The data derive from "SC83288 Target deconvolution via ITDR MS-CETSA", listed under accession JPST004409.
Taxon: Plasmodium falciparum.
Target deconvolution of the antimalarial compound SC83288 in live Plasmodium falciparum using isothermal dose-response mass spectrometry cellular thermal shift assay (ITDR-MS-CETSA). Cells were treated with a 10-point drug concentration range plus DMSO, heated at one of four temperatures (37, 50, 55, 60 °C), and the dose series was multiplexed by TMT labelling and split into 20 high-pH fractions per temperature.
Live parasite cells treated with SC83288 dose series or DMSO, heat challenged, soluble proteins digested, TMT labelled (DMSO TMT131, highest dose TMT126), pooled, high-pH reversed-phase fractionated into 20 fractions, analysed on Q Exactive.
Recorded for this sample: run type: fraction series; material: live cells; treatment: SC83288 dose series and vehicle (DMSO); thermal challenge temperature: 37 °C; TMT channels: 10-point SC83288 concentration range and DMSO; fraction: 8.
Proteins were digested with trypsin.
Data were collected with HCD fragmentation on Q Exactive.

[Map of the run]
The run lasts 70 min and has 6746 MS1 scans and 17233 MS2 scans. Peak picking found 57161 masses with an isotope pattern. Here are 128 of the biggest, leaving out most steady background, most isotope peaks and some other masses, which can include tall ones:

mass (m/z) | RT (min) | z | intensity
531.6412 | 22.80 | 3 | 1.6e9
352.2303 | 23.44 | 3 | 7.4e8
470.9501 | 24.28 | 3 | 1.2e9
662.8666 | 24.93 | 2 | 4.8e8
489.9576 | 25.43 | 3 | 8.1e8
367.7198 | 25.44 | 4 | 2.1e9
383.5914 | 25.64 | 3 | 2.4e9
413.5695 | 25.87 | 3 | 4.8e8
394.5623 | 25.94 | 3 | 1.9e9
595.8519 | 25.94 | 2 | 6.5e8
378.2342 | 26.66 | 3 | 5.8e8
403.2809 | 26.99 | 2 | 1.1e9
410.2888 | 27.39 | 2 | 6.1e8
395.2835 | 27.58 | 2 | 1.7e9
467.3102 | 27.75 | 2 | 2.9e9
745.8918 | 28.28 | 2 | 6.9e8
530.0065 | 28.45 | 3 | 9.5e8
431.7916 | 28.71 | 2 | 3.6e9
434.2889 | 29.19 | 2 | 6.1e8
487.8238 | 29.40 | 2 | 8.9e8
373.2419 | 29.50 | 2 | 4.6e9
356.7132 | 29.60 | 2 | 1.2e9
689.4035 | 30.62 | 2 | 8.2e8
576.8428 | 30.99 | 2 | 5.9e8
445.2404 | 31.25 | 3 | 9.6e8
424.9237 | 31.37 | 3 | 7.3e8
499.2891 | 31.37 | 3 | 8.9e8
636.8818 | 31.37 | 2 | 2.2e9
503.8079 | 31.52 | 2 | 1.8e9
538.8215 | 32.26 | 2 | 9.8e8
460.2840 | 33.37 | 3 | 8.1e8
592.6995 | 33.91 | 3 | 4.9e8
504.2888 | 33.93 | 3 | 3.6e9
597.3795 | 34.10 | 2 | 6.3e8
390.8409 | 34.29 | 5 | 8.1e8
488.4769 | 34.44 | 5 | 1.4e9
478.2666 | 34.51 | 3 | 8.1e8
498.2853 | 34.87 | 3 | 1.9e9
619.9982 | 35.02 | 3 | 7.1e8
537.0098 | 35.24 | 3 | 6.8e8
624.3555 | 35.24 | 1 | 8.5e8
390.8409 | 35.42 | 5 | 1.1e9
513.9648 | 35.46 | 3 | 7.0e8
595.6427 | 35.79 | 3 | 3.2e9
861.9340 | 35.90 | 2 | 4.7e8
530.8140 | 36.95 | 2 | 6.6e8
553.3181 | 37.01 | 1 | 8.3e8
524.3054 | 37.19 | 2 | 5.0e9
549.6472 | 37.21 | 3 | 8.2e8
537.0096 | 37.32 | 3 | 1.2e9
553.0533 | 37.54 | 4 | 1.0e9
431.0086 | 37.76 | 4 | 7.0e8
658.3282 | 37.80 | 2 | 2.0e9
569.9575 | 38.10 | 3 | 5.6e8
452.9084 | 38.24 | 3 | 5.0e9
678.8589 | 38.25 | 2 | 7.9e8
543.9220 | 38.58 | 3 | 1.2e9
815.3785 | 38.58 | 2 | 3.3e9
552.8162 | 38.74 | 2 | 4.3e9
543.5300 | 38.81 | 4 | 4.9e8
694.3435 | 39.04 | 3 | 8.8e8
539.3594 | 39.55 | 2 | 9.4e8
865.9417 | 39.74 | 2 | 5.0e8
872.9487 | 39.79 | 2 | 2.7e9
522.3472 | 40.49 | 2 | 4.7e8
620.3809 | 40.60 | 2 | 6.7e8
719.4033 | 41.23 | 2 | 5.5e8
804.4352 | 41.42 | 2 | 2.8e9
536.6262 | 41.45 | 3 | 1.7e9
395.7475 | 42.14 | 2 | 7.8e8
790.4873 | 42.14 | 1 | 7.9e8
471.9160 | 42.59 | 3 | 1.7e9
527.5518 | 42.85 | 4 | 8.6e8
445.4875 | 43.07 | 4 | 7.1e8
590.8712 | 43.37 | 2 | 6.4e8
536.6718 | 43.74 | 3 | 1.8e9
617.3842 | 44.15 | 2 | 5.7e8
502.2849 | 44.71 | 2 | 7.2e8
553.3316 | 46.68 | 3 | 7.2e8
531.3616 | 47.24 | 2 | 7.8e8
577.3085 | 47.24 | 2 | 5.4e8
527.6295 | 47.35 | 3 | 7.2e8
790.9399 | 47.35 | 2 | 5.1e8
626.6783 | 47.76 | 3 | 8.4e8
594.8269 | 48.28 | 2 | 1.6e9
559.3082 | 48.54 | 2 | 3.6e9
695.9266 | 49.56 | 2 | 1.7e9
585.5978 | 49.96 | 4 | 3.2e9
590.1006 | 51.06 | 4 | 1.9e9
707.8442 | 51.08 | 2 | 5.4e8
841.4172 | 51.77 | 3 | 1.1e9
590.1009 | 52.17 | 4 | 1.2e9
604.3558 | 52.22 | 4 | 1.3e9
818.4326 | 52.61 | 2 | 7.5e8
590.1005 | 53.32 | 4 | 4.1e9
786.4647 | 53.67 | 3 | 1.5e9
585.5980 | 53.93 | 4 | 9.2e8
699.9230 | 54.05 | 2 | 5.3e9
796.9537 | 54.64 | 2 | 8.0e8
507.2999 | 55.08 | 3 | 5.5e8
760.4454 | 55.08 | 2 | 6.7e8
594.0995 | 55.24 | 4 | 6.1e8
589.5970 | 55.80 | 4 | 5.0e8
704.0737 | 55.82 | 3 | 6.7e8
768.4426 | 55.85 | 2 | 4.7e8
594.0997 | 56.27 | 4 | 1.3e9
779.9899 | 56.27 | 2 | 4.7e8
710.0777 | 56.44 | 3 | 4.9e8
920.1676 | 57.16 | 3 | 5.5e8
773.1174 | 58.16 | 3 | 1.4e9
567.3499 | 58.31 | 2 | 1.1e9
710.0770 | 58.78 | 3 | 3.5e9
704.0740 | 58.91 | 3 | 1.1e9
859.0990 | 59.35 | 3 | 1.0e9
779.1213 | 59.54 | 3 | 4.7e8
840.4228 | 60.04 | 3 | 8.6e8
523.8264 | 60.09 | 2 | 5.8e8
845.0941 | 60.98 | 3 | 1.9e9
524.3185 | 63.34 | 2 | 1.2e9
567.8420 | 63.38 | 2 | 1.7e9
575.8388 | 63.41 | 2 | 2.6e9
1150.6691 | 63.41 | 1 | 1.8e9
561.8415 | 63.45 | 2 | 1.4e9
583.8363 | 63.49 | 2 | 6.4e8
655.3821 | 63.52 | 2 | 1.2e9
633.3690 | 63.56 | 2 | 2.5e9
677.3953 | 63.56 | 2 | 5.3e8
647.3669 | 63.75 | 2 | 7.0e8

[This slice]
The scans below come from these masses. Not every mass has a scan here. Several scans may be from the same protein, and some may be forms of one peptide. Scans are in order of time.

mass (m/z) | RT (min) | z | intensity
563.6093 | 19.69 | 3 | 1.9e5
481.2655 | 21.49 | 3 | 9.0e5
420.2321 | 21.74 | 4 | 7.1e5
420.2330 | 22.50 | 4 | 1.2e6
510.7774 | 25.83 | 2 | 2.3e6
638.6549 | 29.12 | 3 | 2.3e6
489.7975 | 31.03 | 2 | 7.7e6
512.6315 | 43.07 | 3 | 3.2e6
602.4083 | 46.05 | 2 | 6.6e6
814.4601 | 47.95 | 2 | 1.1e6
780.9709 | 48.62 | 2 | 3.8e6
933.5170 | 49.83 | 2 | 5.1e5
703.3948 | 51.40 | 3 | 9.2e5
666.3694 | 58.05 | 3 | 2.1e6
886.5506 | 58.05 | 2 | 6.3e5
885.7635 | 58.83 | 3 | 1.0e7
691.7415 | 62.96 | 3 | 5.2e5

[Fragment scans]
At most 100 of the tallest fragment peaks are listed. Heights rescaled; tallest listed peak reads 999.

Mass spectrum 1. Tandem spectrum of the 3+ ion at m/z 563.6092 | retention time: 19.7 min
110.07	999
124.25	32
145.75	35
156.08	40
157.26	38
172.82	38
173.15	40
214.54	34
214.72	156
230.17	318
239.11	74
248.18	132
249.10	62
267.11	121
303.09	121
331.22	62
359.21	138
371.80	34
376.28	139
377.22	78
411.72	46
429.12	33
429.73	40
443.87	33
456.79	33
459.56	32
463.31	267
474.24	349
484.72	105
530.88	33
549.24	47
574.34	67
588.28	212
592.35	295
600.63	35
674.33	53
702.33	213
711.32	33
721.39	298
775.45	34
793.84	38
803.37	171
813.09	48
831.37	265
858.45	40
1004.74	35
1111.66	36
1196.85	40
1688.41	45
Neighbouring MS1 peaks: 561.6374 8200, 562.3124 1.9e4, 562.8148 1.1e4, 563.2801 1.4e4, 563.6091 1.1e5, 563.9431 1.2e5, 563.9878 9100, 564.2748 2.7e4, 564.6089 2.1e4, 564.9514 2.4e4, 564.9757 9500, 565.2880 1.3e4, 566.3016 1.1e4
Possible sequences:
- [TMT6plex]-EN[Deamidated]NNEHEESK[TMT6plex]: 95%
Source protein: WD repeat-containing protein, putative (PF3D7_1218900, Q8I5L8)
Labelled peaks: y1 (376.28), y2 (463.31), y3 (592.35), y4 (721.39), y5 (858.45), y5^2 (429.73), b1 (359.21), b2 (474.24), b3 (588.28), b4 (702.33), b5 (831.37), b6^2 (484.72), b7^2 (549.24), y3-18 (574.34), a1 (331.22), a4 (674.33), a5 (803.37), int EH-28 (239.11), int EH-18 (249.10), int EH (267.11), imm. H (110.07), intact tag (230.17)

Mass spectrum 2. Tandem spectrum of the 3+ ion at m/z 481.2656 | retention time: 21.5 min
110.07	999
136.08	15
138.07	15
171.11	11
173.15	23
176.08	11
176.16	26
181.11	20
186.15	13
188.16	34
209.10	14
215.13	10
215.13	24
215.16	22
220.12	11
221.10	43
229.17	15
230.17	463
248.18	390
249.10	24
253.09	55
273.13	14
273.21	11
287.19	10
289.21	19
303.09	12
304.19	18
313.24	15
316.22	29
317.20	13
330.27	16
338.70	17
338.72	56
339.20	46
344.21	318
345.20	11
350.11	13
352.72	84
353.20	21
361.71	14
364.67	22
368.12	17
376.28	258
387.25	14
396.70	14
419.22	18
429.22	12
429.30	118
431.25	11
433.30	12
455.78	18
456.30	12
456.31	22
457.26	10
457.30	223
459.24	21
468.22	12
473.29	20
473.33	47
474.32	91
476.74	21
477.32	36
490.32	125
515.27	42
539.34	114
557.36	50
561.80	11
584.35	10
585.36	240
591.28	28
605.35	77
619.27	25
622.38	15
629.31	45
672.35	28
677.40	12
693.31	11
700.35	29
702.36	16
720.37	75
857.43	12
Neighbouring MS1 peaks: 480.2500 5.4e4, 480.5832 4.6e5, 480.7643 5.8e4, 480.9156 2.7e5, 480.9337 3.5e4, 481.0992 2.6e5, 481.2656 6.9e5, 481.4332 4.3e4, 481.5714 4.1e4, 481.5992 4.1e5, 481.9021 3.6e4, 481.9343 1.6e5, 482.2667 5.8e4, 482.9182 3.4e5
Possible sequences:
- [TMT6plex]-NIQHDN[Deamidated]NK[TMT6plex]: 99%
Source protein: SNF2 helicase, putative (PF3D7_0624600, C6KT82)
Labelled peaks: y1 (376.28), y2 (490.32), y3 (605.35), y4 (720.37), y5 (857.43), y5^2 (429.22), b1 (344.21), b2 (457.30), b3 (585.36), b4^2 (361.71), b5^2 (419.22), b6^2 (476.74), y2-17 (473.29), y4-18 (702.36), b4-17^2 (353.20), b6-17^2 (468.22), a1 (316.22), a2 (429.30), a3 (557.36), int HD (253.09), int HDN[Deamidated] (368.12), imm. H (110.07), intact tag (230.17)

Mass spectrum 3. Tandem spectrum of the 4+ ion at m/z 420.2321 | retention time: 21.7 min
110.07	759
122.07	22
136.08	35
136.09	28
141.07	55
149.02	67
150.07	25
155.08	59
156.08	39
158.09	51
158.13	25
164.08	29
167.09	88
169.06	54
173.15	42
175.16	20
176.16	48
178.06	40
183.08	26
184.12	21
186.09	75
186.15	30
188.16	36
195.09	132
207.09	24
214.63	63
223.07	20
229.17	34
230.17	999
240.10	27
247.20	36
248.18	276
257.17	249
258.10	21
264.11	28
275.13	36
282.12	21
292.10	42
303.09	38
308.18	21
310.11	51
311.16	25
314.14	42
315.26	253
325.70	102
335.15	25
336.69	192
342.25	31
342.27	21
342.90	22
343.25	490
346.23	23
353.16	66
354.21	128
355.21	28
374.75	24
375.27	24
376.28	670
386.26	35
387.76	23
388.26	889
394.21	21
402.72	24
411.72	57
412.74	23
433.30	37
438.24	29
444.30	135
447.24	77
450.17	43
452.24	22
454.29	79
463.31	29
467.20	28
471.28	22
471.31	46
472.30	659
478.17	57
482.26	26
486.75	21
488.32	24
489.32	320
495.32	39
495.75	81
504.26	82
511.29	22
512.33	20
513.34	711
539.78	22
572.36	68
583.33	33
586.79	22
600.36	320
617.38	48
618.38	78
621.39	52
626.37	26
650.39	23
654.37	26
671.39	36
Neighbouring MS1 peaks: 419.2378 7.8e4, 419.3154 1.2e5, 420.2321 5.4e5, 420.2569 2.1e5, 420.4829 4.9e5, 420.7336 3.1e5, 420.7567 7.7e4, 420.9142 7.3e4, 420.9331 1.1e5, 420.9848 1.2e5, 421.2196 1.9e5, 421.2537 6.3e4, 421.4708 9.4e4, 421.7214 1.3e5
Possible sequences:
- [TMT6plex]-IEQANAN[Deamidated]GHHK[TMT6plex]: 99%
Source protein: Flap endonuclease 1 (FEN1, Q9GZ01)
Labelled peaks: y1 (376.28), y2 (513.34), y2^2 (257.17), y3 (650.39), y3^2 (325.70), y4^2 (354.21), y5^2 (411.72), y6^2 (447.24), y7^2 (504.26), y8^2 (539.78), b1 (343.25), b2 (472.30), b3 (600.36), b4 (671.39), y2-18 (495.32), y7-17^2 (495.75), b2-18 (454.29), b3-17 (583.33), b4-17 (654.37), a1 (315.26), a2 (444.30), a3 (572.36), int AN-28 (158.09), int GH-28 (167.09), int AN (186.09), int GH (195.09), int HH (275.13), int N[Deamidated]GH (310.11), imm. H (110.07), intact tag (230.17)

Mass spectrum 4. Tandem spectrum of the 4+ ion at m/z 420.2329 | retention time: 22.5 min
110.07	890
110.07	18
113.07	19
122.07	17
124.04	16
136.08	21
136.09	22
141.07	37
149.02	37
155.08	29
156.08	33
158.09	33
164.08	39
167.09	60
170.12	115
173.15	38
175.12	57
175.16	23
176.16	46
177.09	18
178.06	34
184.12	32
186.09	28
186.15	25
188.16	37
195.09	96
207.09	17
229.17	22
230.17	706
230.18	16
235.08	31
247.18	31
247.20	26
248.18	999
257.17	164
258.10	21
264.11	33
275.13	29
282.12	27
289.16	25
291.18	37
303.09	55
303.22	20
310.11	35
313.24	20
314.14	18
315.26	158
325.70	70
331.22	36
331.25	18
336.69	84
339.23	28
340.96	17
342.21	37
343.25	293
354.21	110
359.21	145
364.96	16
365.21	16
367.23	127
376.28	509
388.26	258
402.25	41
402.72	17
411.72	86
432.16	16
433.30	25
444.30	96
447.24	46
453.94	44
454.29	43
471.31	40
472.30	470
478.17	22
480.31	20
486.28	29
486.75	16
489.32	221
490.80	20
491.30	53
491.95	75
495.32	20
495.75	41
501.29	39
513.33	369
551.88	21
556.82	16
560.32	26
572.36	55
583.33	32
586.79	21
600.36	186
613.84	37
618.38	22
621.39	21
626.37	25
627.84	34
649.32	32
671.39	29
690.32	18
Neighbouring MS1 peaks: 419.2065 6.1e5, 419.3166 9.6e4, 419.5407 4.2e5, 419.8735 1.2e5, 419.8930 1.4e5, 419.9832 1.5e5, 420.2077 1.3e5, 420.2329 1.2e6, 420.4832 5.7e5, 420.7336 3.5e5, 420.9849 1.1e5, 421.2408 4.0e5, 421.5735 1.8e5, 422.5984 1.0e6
The same precursor as scan 3. The peaks in common include that scan's b4, y1, y2, y2^2, y3^2, y4^2, y5^2 and y6^2.
Possible sequences:
- [TMT6plex]-IEQANAN[Deamidated]GHHK[TMT6plex]: 90%
Source protein: Flap endonuclease 1 (FEN1, Q9GZ01)
Labelled peaks: y1 (376.28), y2 (513.33), y2^2 (257.17), y3^2 (325.70), y4^2 (354.21), y5^2 (411.72), y6^2 (447.24), b1 (343.25), b2 (472.30), b3 (600.36), b4 (671.39), y2-18 (495.32), y7-17^2 (495.75), b2-18 (454.29), b3-17 (583.33), a1 (315.26), a2 (444.30), a3 (572.36), int AN-28 (158.09), int GH-28 (167.09), int AN (186.09), int GH (195.09), int HH (275.13), int N[Deamidated]GH (310.11), imm. H (110.07), intact tag (230.17)

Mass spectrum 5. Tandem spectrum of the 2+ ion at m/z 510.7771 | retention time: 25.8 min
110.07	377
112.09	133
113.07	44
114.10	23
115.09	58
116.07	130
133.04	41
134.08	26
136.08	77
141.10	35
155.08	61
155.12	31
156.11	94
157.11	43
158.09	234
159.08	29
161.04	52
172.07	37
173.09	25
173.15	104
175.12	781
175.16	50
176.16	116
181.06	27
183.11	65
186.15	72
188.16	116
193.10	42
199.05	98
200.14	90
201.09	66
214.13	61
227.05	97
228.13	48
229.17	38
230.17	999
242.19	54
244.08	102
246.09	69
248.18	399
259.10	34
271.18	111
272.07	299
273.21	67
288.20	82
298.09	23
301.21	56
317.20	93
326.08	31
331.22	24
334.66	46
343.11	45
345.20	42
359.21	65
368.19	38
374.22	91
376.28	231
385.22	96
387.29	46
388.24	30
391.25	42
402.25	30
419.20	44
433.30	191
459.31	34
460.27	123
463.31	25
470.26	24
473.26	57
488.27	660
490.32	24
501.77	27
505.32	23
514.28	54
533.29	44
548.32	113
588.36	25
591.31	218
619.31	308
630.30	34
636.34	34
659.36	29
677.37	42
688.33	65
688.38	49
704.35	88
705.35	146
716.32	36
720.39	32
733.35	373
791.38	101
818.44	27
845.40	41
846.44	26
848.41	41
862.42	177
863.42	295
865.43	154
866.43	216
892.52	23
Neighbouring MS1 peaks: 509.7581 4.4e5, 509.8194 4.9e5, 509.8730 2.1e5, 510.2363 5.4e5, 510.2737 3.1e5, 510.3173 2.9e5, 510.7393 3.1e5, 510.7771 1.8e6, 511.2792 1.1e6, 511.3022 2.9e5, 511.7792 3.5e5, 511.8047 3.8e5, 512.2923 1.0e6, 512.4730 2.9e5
Possible sequences:
- [TMT6plex]-SGNMNLR: 99%
Source protein: glutamine--tRNA ligase (PF3D7_1331700, Q8IE10)
Labelled peaks: y1 (175.12), y2 (288.20), y3 (402.25), y4 (533.29), y6 (704.35), b1 (317.20), b2 (374.22), b3 (488.27), b4 (619.31), b5 (733.35), b6 (846.44), y1-18 (157.11), y1-17 (158.09), y2-17 (271.18), y3-17 (385.22), y5-17 (630.30), b3-18 (470.26), b5-17 (716.32), a3 (460.27), a4 (591.31), a5 (705.35), a6 (818.44), parent-18^2 (501.77), imm. R-17 (112.09), intact tag (230.17)

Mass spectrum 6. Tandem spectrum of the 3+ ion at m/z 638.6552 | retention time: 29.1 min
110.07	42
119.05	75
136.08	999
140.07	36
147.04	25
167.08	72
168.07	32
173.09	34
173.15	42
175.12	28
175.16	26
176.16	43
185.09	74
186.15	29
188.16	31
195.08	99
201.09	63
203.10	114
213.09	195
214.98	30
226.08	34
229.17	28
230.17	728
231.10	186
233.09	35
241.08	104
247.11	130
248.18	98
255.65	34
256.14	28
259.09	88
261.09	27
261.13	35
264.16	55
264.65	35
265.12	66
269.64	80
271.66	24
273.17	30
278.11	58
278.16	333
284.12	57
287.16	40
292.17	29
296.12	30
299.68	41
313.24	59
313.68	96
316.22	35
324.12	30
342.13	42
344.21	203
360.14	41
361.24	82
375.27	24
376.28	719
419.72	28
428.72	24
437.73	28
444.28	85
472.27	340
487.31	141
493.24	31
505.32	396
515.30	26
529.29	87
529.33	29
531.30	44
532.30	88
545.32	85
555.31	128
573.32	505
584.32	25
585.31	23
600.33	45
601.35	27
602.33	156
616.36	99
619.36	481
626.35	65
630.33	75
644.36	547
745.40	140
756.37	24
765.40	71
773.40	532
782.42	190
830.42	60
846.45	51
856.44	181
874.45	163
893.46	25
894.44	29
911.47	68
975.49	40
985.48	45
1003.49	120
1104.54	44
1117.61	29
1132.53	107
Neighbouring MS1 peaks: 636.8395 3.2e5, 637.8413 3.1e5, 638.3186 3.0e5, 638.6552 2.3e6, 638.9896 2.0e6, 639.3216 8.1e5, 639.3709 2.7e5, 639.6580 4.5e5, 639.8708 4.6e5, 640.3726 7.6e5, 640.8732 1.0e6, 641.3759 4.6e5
Possible sequences:
- [TMT6plex]-NQTAETEEYNEK[TMT6plex]: 99%
Source protein: Heat shock 70 kDa protein (PF3D7_0831700, K7NTP5)
Labelled peaks: y1 (376.28), y2 (505.32), y3 (619.36), y4 (782.42), y5 (911.47), b1 (344.21), b2 (472.27), b3 (573.32), b4 (644.36), b5 (773.40), b6 (874.45), b7 (1003.49), b8 (1132.53), y2-18 (487.31), y3-18 (601.35), y3-17 (602.33), y4-17 (765.40), y5-18 (893.46), y5-17 (894.44), b3-18 (555.31), b4-18 (626.35), b5-17 (756.37), b6-18 (856.44), b7-18 (985.48), a1 (316.22), a2 (444.28), a3 (545.32), a4 (616.36), a5 (745.40), a6 (846.45), a7 (975.49), a8 (1104.54), int TA (173.09), int AE (201.09), int ET-28 (203.10), int ET-18 (213.09), int ET (231.10), int EE-18 (241.08), int EE (259.09), int YN (278.11), int ETE-18 (342.13), int ETE (360.14), imm. Y (136.08), intact tag (230.17)

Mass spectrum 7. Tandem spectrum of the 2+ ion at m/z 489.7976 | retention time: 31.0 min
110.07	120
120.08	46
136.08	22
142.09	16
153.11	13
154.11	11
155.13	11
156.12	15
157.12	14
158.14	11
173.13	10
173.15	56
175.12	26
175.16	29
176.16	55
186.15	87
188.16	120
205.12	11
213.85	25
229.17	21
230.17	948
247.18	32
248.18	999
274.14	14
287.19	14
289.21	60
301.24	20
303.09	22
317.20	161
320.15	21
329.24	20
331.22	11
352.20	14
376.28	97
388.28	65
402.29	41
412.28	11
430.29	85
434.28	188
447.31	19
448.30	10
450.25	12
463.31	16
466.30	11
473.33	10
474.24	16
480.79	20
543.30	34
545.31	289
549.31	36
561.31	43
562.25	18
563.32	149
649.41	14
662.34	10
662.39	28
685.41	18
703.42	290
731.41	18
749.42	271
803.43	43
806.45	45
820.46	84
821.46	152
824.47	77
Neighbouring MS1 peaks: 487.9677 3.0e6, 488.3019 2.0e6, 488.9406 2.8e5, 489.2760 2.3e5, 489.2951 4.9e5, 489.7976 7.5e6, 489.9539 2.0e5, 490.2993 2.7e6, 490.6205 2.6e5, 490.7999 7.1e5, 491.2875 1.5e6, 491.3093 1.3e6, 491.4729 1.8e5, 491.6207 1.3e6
Possible sequences: unknown

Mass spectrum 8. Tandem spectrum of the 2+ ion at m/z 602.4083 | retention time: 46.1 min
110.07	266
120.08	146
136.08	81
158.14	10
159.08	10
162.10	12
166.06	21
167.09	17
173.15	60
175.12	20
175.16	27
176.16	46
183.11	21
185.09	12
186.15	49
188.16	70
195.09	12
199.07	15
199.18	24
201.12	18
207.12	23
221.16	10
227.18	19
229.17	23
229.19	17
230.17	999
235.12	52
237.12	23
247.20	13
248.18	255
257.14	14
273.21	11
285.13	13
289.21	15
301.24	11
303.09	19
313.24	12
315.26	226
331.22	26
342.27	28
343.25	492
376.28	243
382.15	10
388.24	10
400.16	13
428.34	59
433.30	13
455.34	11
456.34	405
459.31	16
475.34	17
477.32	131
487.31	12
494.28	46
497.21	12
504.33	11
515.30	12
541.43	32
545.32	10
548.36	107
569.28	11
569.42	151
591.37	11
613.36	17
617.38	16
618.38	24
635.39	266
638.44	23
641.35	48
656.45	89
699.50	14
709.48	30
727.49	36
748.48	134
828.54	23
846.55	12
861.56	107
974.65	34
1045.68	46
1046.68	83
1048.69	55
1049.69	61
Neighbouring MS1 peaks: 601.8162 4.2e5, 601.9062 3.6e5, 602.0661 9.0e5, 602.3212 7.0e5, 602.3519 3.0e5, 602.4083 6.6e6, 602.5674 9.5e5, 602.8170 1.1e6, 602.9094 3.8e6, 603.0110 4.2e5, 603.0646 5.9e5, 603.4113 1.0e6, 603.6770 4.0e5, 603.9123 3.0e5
Possible sequences:
- [TMT6plex]-LLISATK[TMT6plex]: 99%
Source protein: Alpha/beta-hydrolase, putative (PF3D7_1328500, A0A5K1K859)
Labelled peaks: y1 (376.28), y2 (477.32), y3 (548.36), y4 (635.39), y5 (748.48), y6 (861.56), b1 (343.25), b2 (456.34), b3 (569.42), b4 (656.45), b5 (727.49), b6 (828.54), y2-18 (459.31), y4-18 (617.38), b4-18 (638.44), b5-18 (709.48), a1 (315.26), a2 (428.34), a3 (541.43), a5 (699.50), int SA (159.08), int IS-18 (183.11), int LI-28 (199.18), int IS (201.12), int LI (227.18), intact tag (230.17)

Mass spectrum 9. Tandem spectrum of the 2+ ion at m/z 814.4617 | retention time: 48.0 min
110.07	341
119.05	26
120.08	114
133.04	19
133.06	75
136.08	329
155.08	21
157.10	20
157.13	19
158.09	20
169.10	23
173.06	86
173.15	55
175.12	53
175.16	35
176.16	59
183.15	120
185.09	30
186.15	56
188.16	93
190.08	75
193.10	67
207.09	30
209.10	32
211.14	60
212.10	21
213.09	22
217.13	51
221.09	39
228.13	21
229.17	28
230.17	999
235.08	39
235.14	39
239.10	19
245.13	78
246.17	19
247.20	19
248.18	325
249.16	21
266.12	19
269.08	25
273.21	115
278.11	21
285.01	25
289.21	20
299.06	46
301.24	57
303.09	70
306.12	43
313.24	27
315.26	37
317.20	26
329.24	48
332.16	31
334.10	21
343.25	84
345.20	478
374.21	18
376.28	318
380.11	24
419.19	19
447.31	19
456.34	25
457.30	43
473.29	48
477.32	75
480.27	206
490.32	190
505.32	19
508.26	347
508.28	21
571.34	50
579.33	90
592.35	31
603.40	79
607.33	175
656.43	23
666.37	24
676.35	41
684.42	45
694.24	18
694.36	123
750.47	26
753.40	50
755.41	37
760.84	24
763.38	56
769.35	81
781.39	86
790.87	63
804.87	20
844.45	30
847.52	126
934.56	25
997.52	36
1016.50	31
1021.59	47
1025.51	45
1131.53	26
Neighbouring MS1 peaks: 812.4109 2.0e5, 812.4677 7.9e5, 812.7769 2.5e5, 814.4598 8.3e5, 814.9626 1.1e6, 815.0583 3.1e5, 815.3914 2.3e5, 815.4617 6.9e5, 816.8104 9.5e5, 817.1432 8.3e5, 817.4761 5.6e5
Possible sequences:
- [TMT6plex]-DYVSSPFINK[TMT6plex]: 99%
Source protein: Coatomer subunit gamma (PF3D7_1145100, Q8IHR6)
Labelled peaks: y1 (376.28), y2 (490.32), y3 (603.40), y4 (750.47), y5 (847.52), y6 (934.56), y7 (1021.59), b1 (345.20), b2 (508.26), b3 (607.33), b4 (694.36), b5 (781.39), b7 (1025.51), y2-17 (473.29), b4-18 (676.35), b5-18 (763.38), a1 (317.20), a2 (480.27), a3 (579.33), a4 (666.37), a5 (753.40), a7 (997.52), int SPF (332.16), int SSPF (419.19), imm. F (120.08), imm. Y (136.08), intact tag (230.17)

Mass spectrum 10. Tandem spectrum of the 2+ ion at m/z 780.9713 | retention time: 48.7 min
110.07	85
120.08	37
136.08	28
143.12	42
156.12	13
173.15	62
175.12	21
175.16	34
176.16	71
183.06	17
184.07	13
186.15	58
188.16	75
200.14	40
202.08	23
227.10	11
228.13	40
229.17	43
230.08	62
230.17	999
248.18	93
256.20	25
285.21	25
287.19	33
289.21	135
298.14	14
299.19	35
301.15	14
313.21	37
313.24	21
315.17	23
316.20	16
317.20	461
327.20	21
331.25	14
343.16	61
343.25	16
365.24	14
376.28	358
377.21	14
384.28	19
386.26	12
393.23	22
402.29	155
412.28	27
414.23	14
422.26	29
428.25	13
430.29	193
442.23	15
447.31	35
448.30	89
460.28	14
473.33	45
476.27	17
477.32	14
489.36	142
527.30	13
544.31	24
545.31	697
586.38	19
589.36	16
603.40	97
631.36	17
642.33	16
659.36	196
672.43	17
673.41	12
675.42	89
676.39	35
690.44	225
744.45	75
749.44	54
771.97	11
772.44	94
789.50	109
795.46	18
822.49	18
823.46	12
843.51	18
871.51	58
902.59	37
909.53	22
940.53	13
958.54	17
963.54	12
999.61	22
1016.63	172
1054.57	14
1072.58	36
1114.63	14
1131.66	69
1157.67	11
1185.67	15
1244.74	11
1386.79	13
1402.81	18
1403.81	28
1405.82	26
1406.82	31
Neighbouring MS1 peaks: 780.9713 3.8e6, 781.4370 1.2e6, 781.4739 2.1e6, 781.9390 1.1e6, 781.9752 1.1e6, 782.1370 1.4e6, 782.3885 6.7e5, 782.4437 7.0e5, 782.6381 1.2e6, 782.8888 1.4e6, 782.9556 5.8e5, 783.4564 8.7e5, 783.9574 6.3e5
Possible sequences:
- [TMT6plex]-SIN[Deamidated]NIVSNLK[TMT6plex]: 99%
Source protein: histidine--tRNA ligase (PF3D7_1445100, Q8IL22)
Labelled peaks: y1 (376.28), y2 (489.36), y3 (603.40), y4 (690.44), y5 (789.50), y6 (902.59), y7 (1016.63), y8 (1131.66), y9 (1244.74), b1 (317.20), b2 (430.29), b3 (545.31), b4 (659.36), b5 (772.44), b6 (871.51), b7 (958.54), b8 (1072.58), b9 (1185.67), y3-17 (586.38), y4-18 (672.43), y4-17 (673.41), y7-17 (999.61), y8-17 (1114.63), b2-18 (412.28), b3-18 (527.30), b4-17 (642.33), b7-18 (940.53), b8-18 (1054.57), a1 (289.21), a2 (402.29), a4 (631.36), a5 (744.45), a6 (843.51), a9 (1157.67), parent-18^2 (771.97), int SN-18 (184.07), int NI-28 (200.14), int SN (202.08), int NI (228.13), int N[Deamidated]N (230.08), int VSN (301.15), int SNL (315.17), int NIV (327.20), int IN[Deamidated]N (343.16), int NIVS (414.23), int N[Deamidated]NIV (442.23), intact tag (230.17)

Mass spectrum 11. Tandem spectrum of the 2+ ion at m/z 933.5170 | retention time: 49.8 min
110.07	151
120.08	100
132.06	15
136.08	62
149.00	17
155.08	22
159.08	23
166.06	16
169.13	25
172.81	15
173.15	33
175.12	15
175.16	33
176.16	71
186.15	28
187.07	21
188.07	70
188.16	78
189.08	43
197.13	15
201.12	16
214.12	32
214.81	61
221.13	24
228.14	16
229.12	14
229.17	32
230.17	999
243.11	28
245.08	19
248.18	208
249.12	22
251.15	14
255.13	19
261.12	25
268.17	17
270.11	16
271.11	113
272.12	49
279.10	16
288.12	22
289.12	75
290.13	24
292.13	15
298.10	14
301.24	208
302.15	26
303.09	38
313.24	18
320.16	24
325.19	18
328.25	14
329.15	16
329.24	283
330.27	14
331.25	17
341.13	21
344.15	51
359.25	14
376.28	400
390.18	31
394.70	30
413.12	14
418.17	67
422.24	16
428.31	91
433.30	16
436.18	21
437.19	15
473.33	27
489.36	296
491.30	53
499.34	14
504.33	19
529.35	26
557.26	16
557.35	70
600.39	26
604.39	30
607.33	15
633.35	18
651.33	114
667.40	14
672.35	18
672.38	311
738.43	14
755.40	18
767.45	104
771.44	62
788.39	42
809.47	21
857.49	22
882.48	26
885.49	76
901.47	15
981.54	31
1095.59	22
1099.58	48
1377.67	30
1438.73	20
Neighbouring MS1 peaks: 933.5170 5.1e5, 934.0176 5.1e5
Possible sequences:
- [TMT6plex]-VVEDVNVDYDIK[TMT6plex]: 99%
Source protein: SNF2 helicase, putative (PF3D7_0624600, C6KT82)
Labelled peaks: y1 (376.28), y2 (489.36), y3 (604.39), y4 (767.45), y5 (882.48), y6 (981.54), y7 (1095.59), y10 (1438.73), b1 (329.24), b2 (428.31), b3 (557.35), b4 (672.38), b5 (771.44), b6 (885.49), b8 (1099.58), b10 (1377.67), y1-17 (359.25), a1 (301.24), a3 (529.35), a6 (857.49), int DVN (329.15), int VED (344.15), imm. Y (136.08), intact tag (230.17)

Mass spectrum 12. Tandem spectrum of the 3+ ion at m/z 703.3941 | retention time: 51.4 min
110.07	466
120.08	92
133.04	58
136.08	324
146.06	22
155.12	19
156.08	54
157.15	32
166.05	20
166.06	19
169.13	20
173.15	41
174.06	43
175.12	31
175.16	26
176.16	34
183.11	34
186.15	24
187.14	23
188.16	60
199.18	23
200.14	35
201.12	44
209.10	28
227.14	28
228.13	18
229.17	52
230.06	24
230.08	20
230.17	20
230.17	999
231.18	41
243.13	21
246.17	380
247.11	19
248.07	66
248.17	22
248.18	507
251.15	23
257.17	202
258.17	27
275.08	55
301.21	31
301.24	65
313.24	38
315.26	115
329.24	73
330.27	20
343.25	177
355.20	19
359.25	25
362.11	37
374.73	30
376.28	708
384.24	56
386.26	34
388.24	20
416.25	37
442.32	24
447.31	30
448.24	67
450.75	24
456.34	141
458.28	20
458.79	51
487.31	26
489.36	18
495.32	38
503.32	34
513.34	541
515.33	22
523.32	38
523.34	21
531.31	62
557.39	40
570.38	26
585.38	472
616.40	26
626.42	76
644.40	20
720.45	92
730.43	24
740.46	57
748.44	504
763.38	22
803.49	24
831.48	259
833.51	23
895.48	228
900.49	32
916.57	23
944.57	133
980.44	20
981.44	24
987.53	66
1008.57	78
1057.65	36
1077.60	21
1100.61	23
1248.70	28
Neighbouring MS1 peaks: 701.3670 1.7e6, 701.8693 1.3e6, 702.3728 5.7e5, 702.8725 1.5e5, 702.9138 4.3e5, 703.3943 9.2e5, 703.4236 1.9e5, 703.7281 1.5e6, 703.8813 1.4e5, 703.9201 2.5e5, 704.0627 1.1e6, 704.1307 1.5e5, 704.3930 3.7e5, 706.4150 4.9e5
Possible sequences:
- [TMT6plex]-ILEYM[Oxidation]LLSC[Carbamidomethyl]NIHK[TMT6plex]: 99%
Source protein: histidine--tRNA ligase (PF3D7_1445100, Q8IL22)
Labelled peaks: y1 (376.28), y2 (513.34), y2^2 (257.17), y3 (626.42), y4 (740.46), y5 (900.49), y5^2 (450.75), y6 (987.53), y7 (1100.61), b1 (343.25), b2 (456.34), b3 (585.38), b4 (748.44), b5 (895.48), b6 (1008.57), y1-17 (359.25), y2-18 (495.32), b4-18 (730.43), b5-64 (831.48), b6-64 (944.57), b7-64 (1057.65), a1 (315.26), a3 (557.39), a4 (720.45), int LS-18 (183.11), int NI-28 (200.14), int LS (201.12), int NI (228.13), int SC[Carbamidomethyl]-18 (230.06), int LE (243.13), int SC[Carbamidomethyl] (248.07), int IH (251.15), int C[Carbamidomethyl]N (275.08), int SC[Carbamidomethyl]N (362.11), imm. H (110.07), imm. C(cam) (133.04), imm. Y (136.08), intact tag (230.17)

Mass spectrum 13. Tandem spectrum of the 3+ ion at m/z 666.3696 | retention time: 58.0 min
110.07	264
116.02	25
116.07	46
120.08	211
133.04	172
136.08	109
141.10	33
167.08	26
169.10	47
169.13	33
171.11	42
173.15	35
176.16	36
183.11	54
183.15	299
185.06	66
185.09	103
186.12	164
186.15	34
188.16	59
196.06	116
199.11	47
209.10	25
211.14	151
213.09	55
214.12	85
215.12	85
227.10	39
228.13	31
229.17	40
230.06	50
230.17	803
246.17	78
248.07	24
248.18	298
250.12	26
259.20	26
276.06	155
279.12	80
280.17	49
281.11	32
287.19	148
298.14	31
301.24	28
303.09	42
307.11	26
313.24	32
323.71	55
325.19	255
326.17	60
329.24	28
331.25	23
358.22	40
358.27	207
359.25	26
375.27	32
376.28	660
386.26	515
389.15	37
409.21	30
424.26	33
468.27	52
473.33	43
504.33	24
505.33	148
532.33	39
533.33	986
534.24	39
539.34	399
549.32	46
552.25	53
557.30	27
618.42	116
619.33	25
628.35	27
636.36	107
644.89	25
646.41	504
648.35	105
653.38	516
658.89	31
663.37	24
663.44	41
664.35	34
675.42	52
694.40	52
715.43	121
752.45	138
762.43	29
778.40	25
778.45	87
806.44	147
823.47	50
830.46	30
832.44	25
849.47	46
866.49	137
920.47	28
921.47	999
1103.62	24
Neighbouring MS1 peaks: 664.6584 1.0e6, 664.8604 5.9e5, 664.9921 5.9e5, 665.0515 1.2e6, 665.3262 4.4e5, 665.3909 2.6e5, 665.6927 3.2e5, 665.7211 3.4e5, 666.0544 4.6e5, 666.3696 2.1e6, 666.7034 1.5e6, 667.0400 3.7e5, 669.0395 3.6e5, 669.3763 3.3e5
Possible sequences:
- [TMT6plex]-GVFLC[Carbamidomethyl]DPLNVNYK[TMT6plex]: 99%
Source protein: 60S ribosomal protein L28 (PF3D7_1142500, Q8IHU0)
Labelled peaks: y1 (376.28), y2 (539.34), y3 (653.38), y4 (752.45), y5 (866.49), b1 (287.19), b2 (386.26), b3 (533.33), b4 (646.41), b5 (806.44), b6 (921.47), y1-17 (359.25), y3-17 (636.36), y5-17 (849.47), a1 (259.20), a2 (358.27), a3 (505.33), a4 (618.42), a5 (778.45), int PL-28 (183.15), int DP-28 (185.09), int NV-28 (186.12), int PL (211.14), int DP (213.09), int NV (214.12), int LN (228.13), int C[Carbamidomethyl]D-28 (248.07), int C[Carbamidomethyl]D (276.06), int PLN (325.19), int DPL (326.17), int LC[Carbamidomethyl]D (389.15), int PLNV (424.26), imm. F (120.08), imm. C(cam) (133.04), imm. Y (136.08), intact tag (230.17)

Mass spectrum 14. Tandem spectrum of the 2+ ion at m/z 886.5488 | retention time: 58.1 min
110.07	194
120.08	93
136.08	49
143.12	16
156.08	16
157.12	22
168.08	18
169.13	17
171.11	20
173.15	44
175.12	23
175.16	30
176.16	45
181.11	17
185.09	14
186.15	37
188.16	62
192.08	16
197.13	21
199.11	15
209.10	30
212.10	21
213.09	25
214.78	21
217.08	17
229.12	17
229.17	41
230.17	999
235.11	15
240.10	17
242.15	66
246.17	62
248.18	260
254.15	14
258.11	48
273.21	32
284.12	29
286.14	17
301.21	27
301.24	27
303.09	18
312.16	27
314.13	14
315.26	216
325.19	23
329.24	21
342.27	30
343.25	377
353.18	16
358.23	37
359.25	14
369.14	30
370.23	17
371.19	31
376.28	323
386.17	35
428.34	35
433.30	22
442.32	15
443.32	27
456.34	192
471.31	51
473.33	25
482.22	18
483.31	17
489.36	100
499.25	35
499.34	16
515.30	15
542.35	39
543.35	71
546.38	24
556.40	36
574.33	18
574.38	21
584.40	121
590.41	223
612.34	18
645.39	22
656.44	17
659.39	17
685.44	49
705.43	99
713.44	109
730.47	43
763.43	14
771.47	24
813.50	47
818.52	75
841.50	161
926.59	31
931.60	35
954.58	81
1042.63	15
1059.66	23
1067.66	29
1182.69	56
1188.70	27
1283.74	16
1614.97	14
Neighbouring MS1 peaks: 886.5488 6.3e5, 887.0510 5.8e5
Possible sequences:
- [TMT6plex]-IIQEQIIDTLK[TMT6plex]: 99%
Source protein: Deoxyhypusine hydroxylase (PF3D7_1302600, Q8I701)
Labelled peaks: y1 (376.28), y2 (489.36), y3 (590.41), y4 (705.43), y5 (818.52), y6 (931.60), y7 (1059.66), y8 (1188.70), b1 (343.25), b2 (456.34), b3 (584.40), b4 (713.44), b5 (841.50), b6 (954.58), b7 (1067.66), b8 (1182.69), b9 (1283.74), y1-17 (359.25), y7-17 (1042.63), a1 (315.26), a2 (428.34), a3 (556.40), a4 (685.44), a5 (813.50), a6 (926.59), int IQE-18 (353.18), int IQE (371.19), int QEQ (386.17), int IQEQ (499.25), intact tag (230.17)

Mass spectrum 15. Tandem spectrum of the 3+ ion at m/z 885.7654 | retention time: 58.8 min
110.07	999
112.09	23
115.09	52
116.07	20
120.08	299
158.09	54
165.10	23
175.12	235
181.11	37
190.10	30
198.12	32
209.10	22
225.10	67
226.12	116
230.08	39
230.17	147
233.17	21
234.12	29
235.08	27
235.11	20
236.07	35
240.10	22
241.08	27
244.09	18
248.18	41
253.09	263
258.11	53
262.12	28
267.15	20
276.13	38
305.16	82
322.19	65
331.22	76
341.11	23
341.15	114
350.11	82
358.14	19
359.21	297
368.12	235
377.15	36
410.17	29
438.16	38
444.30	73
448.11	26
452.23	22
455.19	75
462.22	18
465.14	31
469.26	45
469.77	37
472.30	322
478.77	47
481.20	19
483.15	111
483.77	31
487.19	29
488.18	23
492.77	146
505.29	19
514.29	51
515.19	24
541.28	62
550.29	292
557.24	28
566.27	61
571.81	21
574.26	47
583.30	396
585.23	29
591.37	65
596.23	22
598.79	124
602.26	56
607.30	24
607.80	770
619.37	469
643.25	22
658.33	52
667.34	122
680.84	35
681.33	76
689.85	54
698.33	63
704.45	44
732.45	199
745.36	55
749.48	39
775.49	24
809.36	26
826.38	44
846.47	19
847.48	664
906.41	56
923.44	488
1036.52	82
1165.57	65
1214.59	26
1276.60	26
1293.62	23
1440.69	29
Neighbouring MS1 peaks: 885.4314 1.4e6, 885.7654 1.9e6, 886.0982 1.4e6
Possible sequences:
- [TMT6plex]-EIFIDHDDFQEIPQDNFFR at M+1: 99%
Source protein: glutamine--tRNA ligase (PF3D7_1331700, Q8IE10)
Labelled peaks: y1 (175.12), y2 (322.19), y3 (469.26), y4 (583.30), y5 (698.33), y6 (826.38), y7 (923.44), y7^2 (462.22), y8 (1036.52), y9 (1165.57), y10 (1293.62), y11 (1440.69), b1 (359.21), b2 (472.30), b3 (619.37), b4 (732.45), b5 (847.48), b6^2 (492.77), b7^2 (550.29), b8 (1214.59), b8^2 (607.80), b9^2 (681.33), b10^2 (745.36), y1-17 (158.09), y2-17 (305.16), y3-17 (452.23), y4-17 (566.27), y6-17 (809.36), y7-17 (906.41), y10-17 (1276.60), b6-18^2 (483.77), b7-18^2 (541.28), b8-18^2 (598.79), a1 (331.22), a2 (444.30), a3 (591.37), a4 (704.45), int PQ-28 (198.12), int DH-28 (225.10), int PQ (226.12), int DN (230.08), int NF-28 (234.12), int QE-18 (240.10), int QD (244.09), int DH (253.09), int QE (258.11), int NF (262.12), int FQ (276.13), int PQD (341.15), int QDN (358.14), int DHD (368.12), int DNF (377.15), int PQDN (455.19), int IDHD (481.20), int DHDD (483.15), int HDDF (515.19), int PQDNF (602.26), imm. H (110.07), imm. R-17 (112.09), imm. F (120.08), intact tag (230.17)

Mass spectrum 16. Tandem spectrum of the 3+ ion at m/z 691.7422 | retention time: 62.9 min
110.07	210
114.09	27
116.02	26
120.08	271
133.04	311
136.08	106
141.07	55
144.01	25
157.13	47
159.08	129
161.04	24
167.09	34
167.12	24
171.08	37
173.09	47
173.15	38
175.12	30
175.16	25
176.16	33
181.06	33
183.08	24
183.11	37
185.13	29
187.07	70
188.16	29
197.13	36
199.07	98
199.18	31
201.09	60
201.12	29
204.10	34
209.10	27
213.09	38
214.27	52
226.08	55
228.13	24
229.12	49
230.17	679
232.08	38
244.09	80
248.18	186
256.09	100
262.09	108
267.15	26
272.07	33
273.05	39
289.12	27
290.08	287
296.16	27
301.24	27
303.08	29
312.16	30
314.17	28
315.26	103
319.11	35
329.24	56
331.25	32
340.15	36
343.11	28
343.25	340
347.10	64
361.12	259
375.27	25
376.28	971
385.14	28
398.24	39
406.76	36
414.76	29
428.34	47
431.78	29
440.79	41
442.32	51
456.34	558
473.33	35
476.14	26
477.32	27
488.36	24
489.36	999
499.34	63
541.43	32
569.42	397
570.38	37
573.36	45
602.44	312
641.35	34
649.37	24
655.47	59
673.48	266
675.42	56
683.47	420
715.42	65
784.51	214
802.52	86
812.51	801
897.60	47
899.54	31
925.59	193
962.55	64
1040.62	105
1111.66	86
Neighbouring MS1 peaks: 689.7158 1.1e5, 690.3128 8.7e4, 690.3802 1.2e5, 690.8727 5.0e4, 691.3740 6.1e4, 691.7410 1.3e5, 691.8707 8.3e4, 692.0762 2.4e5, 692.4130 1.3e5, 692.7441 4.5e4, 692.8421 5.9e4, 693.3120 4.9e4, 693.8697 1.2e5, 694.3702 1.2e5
Possible sequences:
- [TMT6plex]-LLLNEIN[Deamidated]AC[Carbamidomethyl]EAILK[TMT6plex]: 99%
Source protein: glutamine--tRNA ligase (PF3D7_1331700, Q8IE10)
Labelled peaks: y1 (376.28), y2 (489.36), y3 (602.44), y4 (673.48), y5 (802.52), y6 (962.55), b1 (343.25), b2 (456.34), b3 (569.42), b4 (683.47), b5 (812.51), b6 (925.59), b7 (1040.62), b8 (1111.66), y4-18 (655.47), y5-18 (784.51), a1 (315.26), a2 (428.34), a3 (541.43), a6 (897.60), int AI-28 (157.13), int N[Deamidated]A-28 (159.08), int EA-28 (173.09), int EA-18 (183.08), int AI (185.13), int N[Deamidated]A (187.07), int EA (201.09), int IN[Deamidated]-28 (201.12), int NE-18 (226.08), int LN (228.13), int IN[Deamidated] (229.12), int AC[Carbamidomethyl] (232.08), int NE (244.09), int C[Carbamidomethyl]E-28 (262.09), int C[Carbamidomethyl]E-18 (272.07), int C[Carbamidomethyl]E (290.08), int EAI-18 (296.16), int EAI (314.17), int AC[Carbamidomethyl]E-18 (343.11), int N[Deamidated]AC[Carbamidomethyl] (347.10), int AC[Carbamidomethyl]E (361.12), int N[Deamidated]AC[Carbamidomethyl]E (476.14), imm. C(cam) (133.04), intact tag (230.17)

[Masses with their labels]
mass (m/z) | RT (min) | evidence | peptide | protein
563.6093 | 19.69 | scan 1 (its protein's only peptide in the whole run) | [TMT6plex]-EN[Deamidated]NNEHEESK[TMT6plex] | WD repeat-containing protein, putative (Q8I5L8) (rests on one peptide)
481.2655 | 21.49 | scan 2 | [TMT6plex]-NIQHDN[Deamidated]NK[TMT6plex] | SNF2 helicase, putative (C6KT82)
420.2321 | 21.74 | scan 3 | [TMT6plex]-IEQANAN[Deamidated]GHHK[TMT6plex] | FEN1
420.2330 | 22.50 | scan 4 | [TMT6plex]-IEQANAN[Deamidated]GHHK[TMT6plex] | FEN1
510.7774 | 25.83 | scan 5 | [TMT6plex]-SGNMNLR | glutamine--tRNA ligase (Q8IE10)
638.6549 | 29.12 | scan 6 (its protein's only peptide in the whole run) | [TMT6plex]-NQTAETEEYNEK[TMT6plex] | Heat shock 70 kDa protein (K7NTP5) (rests on one peptide)
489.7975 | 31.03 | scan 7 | no label | -
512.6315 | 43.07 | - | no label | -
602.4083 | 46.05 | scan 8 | [TMT6plex]-LLISATK[TMT6plex] | Alpha/beta-hydrolase, putative (A0A5K1K859)
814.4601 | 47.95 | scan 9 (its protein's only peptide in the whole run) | [TMT6plex]-DYVSSPFINK[TMT6plex] | Coatomer subunit gamma (Q8IHR6) (rests on one peptide)
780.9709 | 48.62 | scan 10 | [TMT6plex]-SIN[Deamidated]NIVSNLK[TMT6plex] | histidine--tRNA ligase (Q8IL22)
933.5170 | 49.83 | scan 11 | [TMT6plex]-VVEDVNVDYDIK[TMT6plex] | SNF2 helicase, putative (C6KT82)
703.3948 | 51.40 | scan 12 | [TMT6plex]-ILEYM[Oxidation]LLSC[Carbamidomethyl]NIHK[TMT6plex] | histidine--tRNA ligase (Q8IL22)
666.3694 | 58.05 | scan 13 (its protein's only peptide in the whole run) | [TMT6plex]-GVFLC[Carbamidomethyl]DPLNVNYK[TMT6plex] | 60S ribosomal protein L28 (Q8IHU0) (rests on one peptide)
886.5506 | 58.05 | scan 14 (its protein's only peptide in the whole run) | [TMT6plex]-IIQEQIIDTLK[TMT6plex] | Deoxyhypusine hydroxylase (Q8I701) (rests on one peptide)
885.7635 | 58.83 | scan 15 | [TMT6plex]-EIFIDHDDFQEIPQDNFFR at M+1 | glutamine--tRNA ligase (Q8IE10)
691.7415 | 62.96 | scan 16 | [TMT6plex]-LLLNEIN[Deamidated]AC[Carbamidomethyl]EAILK[TMT6plex] | glutamine--tRNA ligase (Q8IE10)

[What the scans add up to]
- Scans 2 and 11: 2 peptides of SNF2 helicase, putative (PF3D7_0624600, C6KT82). These scans cover residues 2505-2512 and 2561-2572 of its 2719 residues.
- Scans 5, 15 and 16: 3 peptides of glutamine--tRNA ligase (PF3D7_1331700, Q8IE10). These scans cover residues 53-66, 435-441 and 643-661 of its 918 residues.
- Scans 10 and 12: 2 peptides of histidine--tRNA ligase (PF3D7_1445100, Q8IL22). These scans cover residues 262-271 and 758-770 of its 1132 residues.